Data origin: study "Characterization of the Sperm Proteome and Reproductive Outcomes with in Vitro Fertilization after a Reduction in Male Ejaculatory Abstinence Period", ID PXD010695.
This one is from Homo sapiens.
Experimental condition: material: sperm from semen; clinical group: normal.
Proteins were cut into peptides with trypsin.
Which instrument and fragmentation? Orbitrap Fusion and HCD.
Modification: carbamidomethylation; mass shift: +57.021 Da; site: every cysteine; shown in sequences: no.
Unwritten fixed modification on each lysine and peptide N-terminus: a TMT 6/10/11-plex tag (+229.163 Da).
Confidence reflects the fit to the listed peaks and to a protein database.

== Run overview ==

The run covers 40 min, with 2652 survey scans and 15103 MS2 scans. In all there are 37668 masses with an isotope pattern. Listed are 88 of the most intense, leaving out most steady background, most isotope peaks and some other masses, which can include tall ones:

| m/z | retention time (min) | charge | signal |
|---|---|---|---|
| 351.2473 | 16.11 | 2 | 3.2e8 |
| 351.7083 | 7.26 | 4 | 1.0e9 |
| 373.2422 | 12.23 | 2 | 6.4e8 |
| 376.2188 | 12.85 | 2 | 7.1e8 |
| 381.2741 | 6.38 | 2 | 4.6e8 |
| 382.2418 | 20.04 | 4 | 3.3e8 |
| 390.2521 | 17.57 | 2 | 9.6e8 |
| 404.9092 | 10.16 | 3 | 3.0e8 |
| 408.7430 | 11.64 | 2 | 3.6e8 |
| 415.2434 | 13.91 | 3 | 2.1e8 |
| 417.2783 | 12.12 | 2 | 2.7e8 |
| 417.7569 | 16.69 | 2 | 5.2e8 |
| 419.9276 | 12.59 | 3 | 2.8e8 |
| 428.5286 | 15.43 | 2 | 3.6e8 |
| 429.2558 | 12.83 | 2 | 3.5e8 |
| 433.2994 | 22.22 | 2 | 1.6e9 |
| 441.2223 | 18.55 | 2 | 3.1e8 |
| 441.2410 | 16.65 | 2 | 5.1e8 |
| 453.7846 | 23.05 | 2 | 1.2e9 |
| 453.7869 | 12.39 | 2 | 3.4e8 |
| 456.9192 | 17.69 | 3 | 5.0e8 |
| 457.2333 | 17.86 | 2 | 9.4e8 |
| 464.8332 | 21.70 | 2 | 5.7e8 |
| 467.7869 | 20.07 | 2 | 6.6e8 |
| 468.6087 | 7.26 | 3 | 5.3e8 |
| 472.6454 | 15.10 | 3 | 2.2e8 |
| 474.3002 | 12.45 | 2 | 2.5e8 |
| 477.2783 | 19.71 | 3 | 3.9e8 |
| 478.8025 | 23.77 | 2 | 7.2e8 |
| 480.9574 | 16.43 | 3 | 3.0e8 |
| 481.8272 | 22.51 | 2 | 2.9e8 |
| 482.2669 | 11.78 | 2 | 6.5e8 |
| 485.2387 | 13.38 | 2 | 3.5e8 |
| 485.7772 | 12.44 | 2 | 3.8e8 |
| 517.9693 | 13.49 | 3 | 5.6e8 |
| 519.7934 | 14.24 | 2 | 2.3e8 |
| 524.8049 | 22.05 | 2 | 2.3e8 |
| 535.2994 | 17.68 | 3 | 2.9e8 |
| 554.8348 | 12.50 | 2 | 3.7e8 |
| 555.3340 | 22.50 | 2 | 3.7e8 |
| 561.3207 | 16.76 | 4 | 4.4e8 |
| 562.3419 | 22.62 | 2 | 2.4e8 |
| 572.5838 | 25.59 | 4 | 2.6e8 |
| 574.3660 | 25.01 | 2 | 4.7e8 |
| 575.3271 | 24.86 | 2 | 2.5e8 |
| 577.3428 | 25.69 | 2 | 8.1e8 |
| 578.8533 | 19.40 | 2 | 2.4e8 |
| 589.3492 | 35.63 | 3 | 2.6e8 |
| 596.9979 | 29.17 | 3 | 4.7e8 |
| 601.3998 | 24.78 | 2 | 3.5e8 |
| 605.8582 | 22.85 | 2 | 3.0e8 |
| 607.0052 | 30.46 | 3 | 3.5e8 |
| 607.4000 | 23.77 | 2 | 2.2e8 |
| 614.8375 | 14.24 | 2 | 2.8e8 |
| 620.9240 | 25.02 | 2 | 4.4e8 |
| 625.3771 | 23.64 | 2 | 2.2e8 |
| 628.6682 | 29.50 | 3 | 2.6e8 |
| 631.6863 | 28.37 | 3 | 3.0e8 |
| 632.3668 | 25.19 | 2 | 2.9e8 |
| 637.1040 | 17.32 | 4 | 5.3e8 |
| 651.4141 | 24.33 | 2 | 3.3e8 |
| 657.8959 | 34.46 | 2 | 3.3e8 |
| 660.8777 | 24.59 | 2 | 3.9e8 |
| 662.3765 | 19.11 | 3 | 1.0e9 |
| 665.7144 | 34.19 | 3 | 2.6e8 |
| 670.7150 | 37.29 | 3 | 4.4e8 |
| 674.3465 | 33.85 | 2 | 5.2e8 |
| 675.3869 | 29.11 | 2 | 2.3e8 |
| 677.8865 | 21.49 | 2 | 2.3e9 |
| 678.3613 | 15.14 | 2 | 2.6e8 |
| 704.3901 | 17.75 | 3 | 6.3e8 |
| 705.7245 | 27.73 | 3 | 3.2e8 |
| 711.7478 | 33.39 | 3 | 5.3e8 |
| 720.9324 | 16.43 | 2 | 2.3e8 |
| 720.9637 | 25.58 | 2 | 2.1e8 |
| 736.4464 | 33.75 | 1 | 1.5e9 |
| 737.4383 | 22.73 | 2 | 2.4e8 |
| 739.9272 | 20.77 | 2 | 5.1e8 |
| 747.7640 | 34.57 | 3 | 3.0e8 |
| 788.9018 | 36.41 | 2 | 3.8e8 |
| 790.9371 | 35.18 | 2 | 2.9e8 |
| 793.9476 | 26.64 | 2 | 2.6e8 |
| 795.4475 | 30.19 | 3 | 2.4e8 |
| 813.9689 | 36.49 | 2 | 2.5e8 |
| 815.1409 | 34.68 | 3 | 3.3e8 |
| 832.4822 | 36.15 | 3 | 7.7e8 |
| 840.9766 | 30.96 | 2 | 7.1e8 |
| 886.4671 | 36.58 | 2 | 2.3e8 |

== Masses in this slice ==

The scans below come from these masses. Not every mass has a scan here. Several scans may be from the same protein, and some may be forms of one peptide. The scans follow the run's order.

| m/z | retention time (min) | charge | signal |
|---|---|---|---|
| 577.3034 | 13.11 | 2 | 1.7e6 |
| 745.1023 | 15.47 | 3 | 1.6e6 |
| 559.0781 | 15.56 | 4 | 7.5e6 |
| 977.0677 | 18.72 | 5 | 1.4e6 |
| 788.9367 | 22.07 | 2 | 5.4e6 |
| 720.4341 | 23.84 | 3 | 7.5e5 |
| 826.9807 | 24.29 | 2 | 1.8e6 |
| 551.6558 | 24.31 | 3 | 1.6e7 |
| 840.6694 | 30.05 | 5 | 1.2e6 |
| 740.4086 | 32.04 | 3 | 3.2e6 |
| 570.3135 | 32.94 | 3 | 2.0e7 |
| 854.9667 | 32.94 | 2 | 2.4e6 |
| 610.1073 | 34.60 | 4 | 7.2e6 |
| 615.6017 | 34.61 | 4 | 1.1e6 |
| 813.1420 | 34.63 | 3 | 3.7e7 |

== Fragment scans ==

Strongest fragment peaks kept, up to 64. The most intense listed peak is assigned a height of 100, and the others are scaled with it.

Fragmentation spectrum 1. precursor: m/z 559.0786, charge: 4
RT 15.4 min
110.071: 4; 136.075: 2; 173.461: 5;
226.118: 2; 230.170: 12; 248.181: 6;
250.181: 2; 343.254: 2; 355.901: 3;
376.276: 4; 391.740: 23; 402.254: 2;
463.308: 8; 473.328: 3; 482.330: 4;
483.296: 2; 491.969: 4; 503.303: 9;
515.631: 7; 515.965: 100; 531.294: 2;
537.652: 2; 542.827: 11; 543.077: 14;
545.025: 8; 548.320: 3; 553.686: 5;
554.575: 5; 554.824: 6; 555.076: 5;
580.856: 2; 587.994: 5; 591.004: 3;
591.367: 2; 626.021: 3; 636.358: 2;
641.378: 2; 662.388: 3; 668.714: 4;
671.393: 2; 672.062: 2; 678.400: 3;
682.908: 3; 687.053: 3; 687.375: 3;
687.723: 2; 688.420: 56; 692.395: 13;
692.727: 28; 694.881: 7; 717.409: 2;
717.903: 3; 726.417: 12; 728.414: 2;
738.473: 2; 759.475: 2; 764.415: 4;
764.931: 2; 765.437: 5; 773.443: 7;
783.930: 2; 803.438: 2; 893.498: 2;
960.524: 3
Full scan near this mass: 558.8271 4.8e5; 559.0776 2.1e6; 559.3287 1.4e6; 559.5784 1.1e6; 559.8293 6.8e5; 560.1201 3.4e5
Putative IDs: {"IRPADQYKDPQSK": "99%"}
Fragment assignments:
- Imm-Y, 136.075
- internal PQ, 226.118
- intact tag, 230.170
- b2++, 250.181
- b1, 343.254
- y1, 376.276
- b5++, 391.740
- y2, 463.308
- b2-NH3, 482.330
- b9+++, 515.965
- b10+++, 548.320
- p-H2O++++, 554.575
- p-NH3++++, 554.824
- p-NH3++++ iso1, 555.076
- y6++, 580.856
- b11+++, 591.004
- y3, 591.367
- internal YKD, 636.358
- y7++, 662.388
- y4-NH3, 671.393
- y4, 688.420
- y8-H2O++, 717.409
- y8-NH3++, 717.903
- y8++, 726.417
- internal DQYK, 764.415
- b9-NH3++, 764.931
- b9++, 773.443
- y9++, 783.930
- b6-NH3, 893.498

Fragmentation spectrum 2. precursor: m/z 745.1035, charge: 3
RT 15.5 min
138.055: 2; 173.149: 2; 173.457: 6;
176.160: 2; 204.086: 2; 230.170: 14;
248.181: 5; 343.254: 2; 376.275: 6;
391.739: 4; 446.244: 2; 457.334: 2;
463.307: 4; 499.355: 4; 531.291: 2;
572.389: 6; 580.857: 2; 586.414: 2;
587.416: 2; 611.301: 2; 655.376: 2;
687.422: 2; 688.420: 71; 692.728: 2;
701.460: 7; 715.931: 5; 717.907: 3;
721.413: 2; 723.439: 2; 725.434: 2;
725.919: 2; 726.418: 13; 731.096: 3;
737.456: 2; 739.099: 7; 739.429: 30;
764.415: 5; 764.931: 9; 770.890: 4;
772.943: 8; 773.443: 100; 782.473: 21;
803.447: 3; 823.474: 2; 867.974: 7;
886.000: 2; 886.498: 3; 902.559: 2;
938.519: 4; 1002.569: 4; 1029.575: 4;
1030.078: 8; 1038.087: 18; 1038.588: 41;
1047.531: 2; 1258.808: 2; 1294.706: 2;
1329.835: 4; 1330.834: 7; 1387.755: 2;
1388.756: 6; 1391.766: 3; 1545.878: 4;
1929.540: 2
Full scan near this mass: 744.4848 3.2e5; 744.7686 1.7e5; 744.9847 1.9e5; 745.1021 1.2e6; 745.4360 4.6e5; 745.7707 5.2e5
The same neutral mass as scan 1, in a different charge state and at about the same time. The peaks in common include that scan's b1, b5++, b9++, y1, y2, y4, y6++ and y8++.
Putative IDs: {"IRPADQYKDPQSK": "99%"}
Fragment assignments:
- intact tag, 230.170
- b1, 343.254
- y1, 376.275
- b5++, 391.739
- y2, 463.307
- b2, 499.355
- y6++, 580.857
- y4, 688.420
- b8++, 715.931
- y8-NH3++, 717.907
- y8++, 726.418
- p-H2O+++, 739.099
- p-NH3+++, 739.429
- internal DQYK, 764.415
- b9-NH3++, 764.931
- b9++, 773.443
- b5, 782.473
- y5, 803.447
- y11++, 867.974
- b11++, 886.000
- b11++ iso1, 886.498
- b9, 1545.878

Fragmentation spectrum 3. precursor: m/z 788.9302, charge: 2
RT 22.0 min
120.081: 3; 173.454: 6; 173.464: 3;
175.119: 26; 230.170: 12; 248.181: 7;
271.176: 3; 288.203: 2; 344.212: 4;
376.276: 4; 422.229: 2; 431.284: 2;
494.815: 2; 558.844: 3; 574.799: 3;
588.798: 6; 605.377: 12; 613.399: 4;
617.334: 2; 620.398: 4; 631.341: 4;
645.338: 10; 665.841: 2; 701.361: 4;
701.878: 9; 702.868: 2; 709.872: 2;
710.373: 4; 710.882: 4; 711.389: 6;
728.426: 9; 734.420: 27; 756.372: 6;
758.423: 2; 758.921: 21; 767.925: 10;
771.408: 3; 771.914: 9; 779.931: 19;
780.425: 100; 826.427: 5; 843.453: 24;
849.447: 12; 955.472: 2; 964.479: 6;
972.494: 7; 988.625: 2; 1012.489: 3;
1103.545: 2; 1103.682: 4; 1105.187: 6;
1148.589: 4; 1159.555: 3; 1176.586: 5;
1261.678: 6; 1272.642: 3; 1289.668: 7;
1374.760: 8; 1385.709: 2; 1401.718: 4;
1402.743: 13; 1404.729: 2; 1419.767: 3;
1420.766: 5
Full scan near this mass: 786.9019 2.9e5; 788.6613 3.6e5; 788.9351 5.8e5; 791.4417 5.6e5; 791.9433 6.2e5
Putative IDs: {"NIRDDEGFIIR": "90%"}
Fragment assignments:
- Imm-F, 120.081
- y1, 175.119
- intact tag, 230.170
- y2-NH3, 271.176
- y2, 288.203
- b1, 344.212
- b5++, 422.229
- b8++, 588.798
- y5, 605.377
- b3, 613.399
- y10++, 617.334
- b9++, 645.338
- b10++, 701.878
- b4, 728.426
- y6, 734.420
- p-H2O++, 779.931
- p-NH3++, 780.425
- b5-NH3, 826.427
- b5, 843.453
- y7, 849.447
- b6-NH3, 955.472
- y8, 964.479
- b6, 972.494
- b7-NH3, 1012.489
- y9-NH3, 1103.545
- a8, 1148.589
- b8-NH3, 1159.555
- b8, 1176.586
- a9, 1261.678
- b9-NH3, 1272.642
- b9, 1289.668
- a10, 1374.760
- b10, 1402.743

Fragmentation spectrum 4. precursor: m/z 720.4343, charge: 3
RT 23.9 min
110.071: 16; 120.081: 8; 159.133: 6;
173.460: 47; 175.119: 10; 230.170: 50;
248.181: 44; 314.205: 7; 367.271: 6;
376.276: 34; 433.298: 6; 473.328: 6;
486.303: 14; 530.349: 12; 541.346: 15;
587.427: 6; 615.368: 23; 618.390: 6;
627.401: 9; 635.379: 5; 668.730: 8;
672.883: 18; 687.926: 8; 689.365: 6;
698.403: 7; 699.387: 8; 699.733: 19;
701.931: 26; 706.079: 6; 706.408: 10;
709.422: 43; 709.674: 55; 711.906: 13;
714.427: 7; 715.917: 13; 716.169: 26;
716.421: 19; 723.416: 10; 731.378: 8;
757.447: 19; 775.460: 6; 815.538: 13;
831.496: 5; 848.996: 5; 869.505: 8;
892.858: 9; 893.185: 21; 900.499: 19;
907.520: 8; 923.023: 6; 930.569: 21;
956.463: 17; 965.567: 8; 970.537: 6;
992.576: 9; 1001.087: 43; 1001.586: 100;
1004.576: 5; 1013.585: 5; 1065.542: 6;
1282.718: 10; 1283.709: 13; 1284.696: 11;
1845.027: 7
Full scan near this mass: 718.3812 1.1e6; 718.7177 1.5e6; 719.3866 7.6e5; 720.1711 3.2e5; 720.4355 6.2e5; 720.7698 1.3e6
Putative IDs: {"KLDDKDFFSK": "99%"}
Fragment assignments:
- Imm-F, 120.081
- intact tag, 230.170
- y1, 376.276
- b1, 587.427
- y6++, 615.368
- y7++, 672.883
- b6++, 701.931
- p-H2O+++, 714.427
- y4, 757.447
- b7++, 775.460
- b3, 815.538
- b8++, 848.996
- b4, 930.569

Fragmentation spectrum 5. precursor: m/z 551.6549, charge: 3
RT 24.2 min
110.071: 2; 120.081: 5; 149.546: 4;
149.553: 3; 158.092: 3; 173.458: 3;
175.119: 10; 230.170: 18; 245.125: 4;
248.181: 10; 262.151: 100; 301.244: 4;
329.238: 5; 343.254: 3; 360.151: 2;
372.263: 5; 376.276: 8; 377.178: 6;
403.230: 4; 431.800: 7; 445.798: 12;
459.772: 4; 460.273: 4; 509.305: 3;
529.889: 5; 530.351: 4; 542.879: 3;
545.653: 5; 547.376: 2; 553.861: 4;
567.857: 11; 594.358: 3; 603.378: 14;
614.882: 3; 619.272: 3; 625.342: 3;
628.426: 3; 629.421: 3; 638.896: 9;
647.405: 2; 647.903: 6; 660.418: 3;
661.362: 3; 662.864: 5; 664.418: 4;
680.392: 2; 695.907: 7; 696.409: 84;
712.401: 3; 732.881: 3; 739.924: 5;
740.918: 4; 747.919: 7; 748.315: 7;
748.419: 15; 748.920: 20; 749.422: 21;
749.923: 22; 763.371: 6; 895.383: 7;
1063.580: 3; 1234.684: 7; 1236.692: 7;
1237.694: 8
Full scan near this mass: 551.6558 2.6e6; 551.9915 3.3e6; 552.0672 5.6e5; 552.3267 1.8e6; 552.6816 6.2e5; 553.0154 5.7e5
Putative IDs: {"VGKFPFAAN(deam)SR": "99%"}
Fragment assignments:
- Imm-F, 120.081
- y1-NH3, 158.092
- y1, 175.119
- intact tag, 230.170
- y2-NH3, 245.125
- y2, 262.151
- a1, 301.244
- b1, 329.238
- y3-NH3, 360.151
- b3++, 372.263
- y3, 377.178
- b4++, 445.798
- p-H2O+++, 545.653
- b6++, 567.857
- b7++, 603.378
- b8++, 638.896
- y10++, 662.864
- b9++, 696.409
- b10++, 739.924
- y7, 763.371

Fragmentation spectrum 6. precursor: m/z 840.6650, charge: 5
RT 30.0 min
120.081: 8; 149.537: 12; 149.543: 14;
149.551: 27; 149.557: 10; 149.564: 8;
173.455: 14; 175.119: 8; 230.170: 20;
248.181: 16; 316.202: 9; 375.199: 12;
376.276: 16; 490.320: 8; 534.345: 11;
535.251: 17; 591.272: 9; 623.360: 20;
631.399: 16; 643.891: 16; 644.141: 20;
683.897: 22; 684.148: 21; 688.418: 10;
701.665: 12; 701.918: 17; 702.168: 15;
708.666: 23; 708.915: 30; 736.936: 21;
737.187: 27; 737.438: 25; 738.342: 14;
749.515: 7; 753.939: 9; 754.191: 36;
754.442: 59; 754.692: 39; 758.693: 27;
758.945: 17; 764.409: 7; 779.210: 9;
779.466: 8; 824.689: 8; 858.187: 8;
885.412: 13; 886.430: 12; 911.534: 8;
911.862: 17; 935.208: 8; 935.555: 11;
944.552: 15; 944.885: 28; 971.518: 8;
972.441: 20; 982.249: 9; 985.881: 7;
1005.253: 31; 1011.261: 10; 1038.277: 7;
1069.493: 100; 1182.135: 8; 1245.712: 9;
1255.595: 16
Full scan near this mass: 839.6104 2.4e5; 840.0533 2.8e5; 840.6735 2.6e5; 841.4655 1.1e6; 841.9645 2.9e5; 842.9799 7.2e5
Putative IDs: {"LKETAEN(deam)SLKKPVTDCVISVPSFFTDAER": "85%", "something else": "15%"}
Fragment assignments:
- Imm-F, 120.081
- y1, 175.119
- intact tag, 230.170
- y3, 375.199
- y9++, 535.251
- y5, 591.272
- b7++, 623.360
- y6, 738.342
- b15+++, 858.187
- y7, 885.412
- b16+++, 911.534
- b16+++ iso1, 911.862
- b17+++, 944.552
- b17+++ iso1, 944.885
- y8, 972.441
- b18+++, 982.249
- b19+++, 1011.261
- y9, 1069.493
- b7, 1245.712
- y11, 1255.595

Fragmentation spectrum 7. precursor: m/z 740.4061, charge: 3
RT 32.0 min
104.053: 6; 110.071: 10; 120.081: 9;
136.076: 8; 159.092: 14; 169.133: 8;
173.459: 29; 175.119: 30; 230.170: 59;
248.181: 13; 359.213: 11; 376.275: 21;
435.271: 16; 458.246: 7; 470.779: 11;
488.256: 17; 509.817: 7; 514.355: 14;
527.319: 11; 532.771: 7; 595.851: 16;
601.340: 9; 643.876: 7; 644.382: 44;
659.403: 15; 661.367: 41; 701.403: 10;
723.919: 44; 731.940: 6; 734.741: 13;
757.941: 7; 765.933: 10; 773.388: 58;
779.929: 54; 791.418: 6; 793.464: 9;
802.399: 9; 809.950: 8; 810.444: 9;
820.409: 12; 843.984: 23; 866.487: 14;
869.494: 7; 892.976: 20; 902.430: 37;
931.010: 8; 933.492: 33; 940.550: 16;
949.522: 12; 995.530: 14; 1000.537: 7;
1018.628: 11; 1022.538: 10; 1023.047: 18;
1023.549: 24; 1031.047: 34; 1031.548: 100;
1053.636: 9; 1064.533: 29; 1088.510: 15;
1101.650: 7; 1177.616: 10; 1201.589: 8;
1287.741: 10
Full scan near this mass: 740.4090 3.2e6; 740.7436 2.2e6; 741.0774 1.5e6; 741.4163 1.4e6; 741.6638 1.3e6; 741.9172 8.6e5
Putative IDs: {"EELGDEWLKPELFR": "99%"}
Fragment assignments:
- Imm-F, 120.081
- Imm-W, 159.092
- y1, 175.119
- intact tag, 230.170
- b1, 359.213
- y3, 435.271
- b2, 488.256
- y6++, 509.817
- b3, 601.340
- y8++, 659.403
- y5, 661.367
- y9++, 723.919
- b5, 773.388
- b9++, 779.929
- y11++, 809.950
- y11++ iso1, 810.444
- y12++, 866.487
- b11++, 892.976
- b6, 902.430
- y13++, 931.010
- b12++, 949.522
- y6, 1018.628
- b13++, 1023.047
- b13++ iso1, 1023.549
- b7, 1088.510
- b8, 1201.589

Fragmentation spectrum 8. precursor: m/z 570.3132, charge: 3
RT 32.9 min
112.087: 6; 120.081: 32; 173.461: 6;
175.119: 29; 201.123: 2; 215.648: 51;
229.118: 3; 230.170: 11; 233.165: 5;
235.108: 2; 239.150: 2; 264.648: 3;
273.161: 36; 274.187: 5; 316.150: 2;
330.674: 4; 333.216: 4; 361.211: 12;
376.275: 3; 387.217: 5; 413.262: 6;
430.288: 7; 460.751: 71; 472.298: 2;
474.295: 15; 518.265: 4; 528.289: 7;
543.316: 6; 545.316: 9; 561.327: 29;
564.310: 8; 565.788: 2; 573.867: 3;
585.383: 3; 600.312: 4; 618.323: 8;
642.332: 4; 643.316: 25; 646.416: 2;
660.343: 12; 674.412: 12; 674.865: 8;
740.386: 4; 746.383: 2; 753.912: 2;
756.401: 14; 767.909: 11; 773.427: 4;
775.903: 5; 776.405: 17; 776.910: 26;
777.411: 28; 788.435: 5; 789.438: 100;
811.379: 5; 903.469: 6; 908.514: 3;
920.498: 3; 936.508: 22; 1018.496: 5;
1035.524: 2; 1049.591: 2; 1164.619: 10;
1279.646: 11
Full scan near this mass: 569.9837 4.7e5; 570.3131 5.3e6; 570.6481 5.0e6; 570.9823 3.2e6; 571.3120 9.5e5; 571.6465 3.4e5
Putative IDs: {"MLSLDFLDDVRR": "99%"}
Fragment assignments:
- Imm-R-NH3, 112.087
- Imm-F, 120.081
- y1, 175.119
- internal LS, 201.123
- y3++, 215.648
- internal LD, 229.118
- intact tag, 230.170
- y4-NH3++, 264.648
- y4++, 273.161
- internal SLD, 316.150
- y5++, 330.674
- a1, 333.216
- b1, 361.211
- y6++, 387.217
- y3-NH3, 413.262
- y3, 430.288
- y7++, 460.751
- b2, 474.295
- y8++, 518.265
- y4-NH3, 528.289
- b3-H2O, 543.316
- y4, 545.316
- b3, 561.327
- p-H2O+++, 564.310
- y10++, 618.323
- y5-H2O, 642.332
- y5-NH3, 643.316
- a4, 646.416
- y5, 660.343
- b4, 674.412
- y11++, 674.865
- y6-NH3, 756.401
- b11++, 767.909
- y6, 773.427
- b5, 789.438
- y7-NH3, 903.469
- a6, 908.514
- y7, 920.498
- b6, 936.508
- y8-NH3, 1018.496
- y8, 1035.524
- b7, 1049.591
- b8, 1164.619
- b9, 1279.646

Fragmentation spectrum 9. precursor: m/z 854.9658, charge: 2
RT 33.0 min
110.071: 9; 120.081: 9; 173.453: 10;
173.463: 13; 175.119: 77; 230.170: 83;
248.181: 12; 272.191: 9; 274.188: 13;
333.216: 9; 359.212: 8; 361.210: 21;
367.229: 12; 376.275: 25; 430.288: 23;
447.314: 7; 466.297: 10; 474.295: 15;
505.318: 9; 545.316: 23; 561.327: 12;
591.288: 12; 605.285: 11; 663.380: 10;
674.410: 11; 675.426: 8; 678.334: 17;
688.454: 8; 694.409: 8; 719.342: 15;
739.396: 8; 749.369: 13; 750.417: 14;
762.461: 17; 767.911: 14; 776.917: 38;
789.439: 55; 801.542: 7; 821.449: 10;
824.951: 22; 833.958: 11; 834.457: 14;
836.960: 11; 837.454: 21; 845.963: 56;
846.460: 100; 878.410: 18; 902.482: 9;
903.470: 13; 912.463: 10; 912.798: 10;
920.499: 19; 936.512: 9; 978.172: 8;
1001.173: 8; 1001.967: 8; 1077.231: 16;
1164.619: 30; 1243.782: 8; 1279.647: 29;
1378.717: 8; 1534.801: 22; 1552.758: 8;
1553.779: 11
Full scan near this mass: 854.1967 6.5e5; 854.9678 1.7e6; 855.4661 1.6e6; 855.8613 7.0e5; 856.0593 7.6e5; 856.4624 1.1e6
Same neutral mass as scan 8, at another charge and at about the same time. Shared peaks include that scan's b6, b8, b9, b11++, y1, y3, y4 and y7.
Putative IDs: {"MLSLDFLDDVRR": "99%"}
Fragment assignments:
- Imm-F, 120.081
- y1, 175.119
- intact tag, 230.170
- a1, 333.216
- b1, 361.210
- y3, 430.288
- b2, 474.295
- y4, 545.316
- b3, 561.327
- b4, 674.410
- b11++, 767.911
- b5, 789.439
- p-H2O++, 845.963
- p-NH3++, 846.460
- y7-H2O, 902.482
- y7-NH3, 903.470
- y7, 920.499
- b6, 936.512
- b8, 1164.619
- b9, 1279.647
- b10, 1378.717
- b11, 1534.801
Looks chimeric with: HVLDTLIQLAK [z=2] - y1 376.275, y2 447.314, b2 466.297, y4 688.454, b4 694.409, y5 801.542, y9 1243.782

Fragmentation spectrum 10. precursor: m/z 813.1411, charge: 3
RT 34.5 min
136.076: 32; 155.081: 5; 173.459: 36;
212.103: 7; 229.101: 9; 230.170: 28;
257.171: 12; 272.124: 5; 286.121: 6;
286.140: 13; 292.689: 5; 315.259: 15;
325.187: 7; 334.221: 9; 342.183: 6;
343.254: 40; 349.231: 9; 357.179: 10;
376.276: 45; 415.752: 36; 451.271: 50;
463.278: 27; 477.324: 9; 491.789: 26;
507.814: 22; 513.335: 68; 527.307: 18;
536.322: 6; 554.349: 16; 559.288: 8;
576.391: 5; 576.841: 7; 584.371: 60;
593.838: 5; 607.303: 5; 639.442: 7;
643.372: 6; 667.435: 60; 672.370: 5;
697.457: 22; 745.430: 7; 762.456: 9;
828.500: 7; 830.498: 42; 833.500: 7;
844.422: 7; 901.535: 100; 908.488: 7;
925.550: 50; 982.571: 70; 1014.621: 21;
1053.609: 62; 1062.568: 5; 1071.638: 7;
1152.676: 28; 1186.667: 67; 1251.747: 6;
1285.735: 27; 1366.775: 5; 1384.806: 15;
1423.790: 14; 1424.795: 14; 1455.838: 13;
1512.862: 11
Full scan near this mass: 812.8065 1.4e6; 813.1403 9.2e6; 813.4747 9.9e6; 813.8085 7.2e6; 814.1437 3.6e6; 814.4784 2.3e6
Putative IDs: {"IPNIYAIGDVVAGPMLAHK": "99%"}
Fragment assignments:
- Imm-Y, 136.076
- internal GP, 155.081
- internal PN, 212.103
- internal PM, 229.101
- intact tag, 230.170
- y2++, 257.171
- internal GDV, 272.124
- internal GPM, 286.121
- internal IGD, 286.140
- y3++, 292.689
- a1, 315.259
- internal PNI, 325.187
- internal PML, 342.183
- b1, 343.254
- y4++, 349.231
- internal AIGD, 357.179
- y1, 376.276
- y6++, 463.278
- y7++, 491.789
- y2, 513.335
- y8++, 527.307
- b3, 554.349
- internal PNIYA, 559.288
- y9++, 576.841
- y3, 584.371
- a4, 639.442
- b4, 667.435
- internal PNIYAI, 672.370
- y4, 697.457
- y5, 828.500
- b5, 830.498
- b6, 901.535
- y6, 925.550
- y7, 982.571
- b7, 1014.621
- y8, 1053.609
- b8, 1071.638
- y9, 1152.676
- b9, 1186.667
- y10, 1251.747
- b10, 1285.735
- y11, 1366.775
- b11, 1384.806
- y12, 1423.790
- y12 iso1, 1424.795
- b12, 1455.838
- b13, 1512.862

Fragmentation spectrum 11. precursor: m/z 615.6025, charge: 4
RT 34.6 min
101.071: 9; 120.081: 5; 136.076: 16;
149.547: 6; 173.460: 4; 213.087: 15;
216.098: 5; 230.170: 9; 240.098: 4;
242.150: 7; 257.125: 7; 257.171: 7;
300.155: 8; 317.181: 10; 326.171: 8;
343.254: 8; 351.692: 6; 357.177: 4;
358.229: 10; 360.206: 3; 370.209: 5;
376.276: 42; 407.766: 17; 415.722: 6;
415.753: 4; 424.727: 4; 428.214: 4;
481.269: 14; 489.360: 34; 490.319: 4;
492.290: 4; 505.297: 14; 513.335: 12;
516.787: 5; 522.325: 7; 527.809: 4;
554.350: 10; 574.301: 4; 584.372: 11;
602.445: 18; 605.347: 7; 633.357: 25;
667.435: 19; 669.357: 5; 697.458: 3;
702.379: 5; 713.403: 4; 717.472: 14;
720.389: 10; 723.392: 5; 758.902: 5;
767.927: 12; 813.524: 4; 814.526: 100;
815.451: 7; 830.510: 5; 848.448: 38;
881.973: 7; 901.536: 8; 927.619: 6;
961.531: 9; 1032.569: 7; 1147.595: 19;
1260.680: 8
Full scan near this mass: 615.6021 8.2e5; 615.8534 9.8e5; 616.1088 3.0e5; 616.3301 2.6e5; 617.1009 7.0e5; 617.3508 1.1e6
Relative to scan 10, this peptide measures about 21.98 Da heavier. Shared peaks include that scan's b3, b4, b6, y1, y2, y2++, y3 and y4.
Putative IDs: {"IPNIYAIGDVVAGPMLAHK + a sodium ion in place of a proton (+21.982 Da) (site open)": "90%"}
Fragment assignments:
- Imm-Y, 136.076
- intact tag, 230.170
- internal AIG, 242.150
- y2++, 257.171
- b1, 343.254
- y1, 376.276
- y2, 513.335
- b3, 554.350
- y3, 584.372
- b4, 667.435
- y4, 697.458
- y12++, 723.392
- y14++, 815.451
- b6, 901.536

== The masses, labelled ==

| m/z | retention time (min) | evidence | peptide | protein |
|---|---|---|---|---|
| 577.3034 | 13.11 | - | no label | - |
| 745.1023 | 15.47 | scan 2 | IRPADQYKDPQSK | MYO6 |
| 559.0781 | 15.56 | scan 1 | IRPADQYKDPQSK | MYO6 |
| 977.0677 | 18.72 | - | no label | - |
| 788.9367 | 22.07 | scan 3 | NIRDDEGFIIR | MYO6 |
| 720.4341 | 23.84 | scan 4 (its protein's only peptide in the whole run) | KLDDKDFFSK | CPNE4 (rests on one peptide) |
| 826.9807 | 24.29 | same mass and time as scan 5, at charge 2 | VGKFPFAAN(deam)SR | DLD |
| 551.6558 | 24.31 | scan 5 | VGKFPFAAN(deam)SR | DLD |
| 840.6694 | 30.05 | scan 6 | LKETAEN(deam)SLKKPVTDCVISVPSFFTDAER | HSPH1 |
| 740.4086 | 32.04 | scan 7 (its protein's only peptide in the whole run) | EELGDEWLKPELFR | DERA (rests on one peptide) |
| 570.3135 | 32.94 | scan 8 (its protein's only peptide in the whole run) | MLSLDFLDDVRR | SEC11A (rests on one peptide) |
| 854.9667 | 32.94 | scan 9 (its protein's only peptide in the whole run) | MLSLDFLDDVRR | SEC11A (rests on one peptide) |
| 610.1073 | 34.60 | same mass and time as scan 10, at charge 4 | IPNIYAIGDVVAGPMLAHK | DLD |
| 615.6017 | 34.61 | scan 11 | IPNIYAIGDVVAGPMLAHK plus a sodium ion in place of a proton (+21.982 Da), site not determined | DLD |
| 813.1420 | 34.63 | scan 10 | IPNIYAIGDVVAGPMLAHK | DLD |

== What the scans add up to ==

- Scans 1, 2 and 3: 2 peptides of Unconventional myosin-VI (MYO6, Q9UM54). These scans cover residues 570-580 and 1185-1197 of its 1294 residues.
- Scans 5, 10 and 11: 2 peptides of Dihydrolipoyl dehydrogenase, mitochondrial (DLD, P09622). These scans cover residues 347-365 and 418-428 of its 509 residues.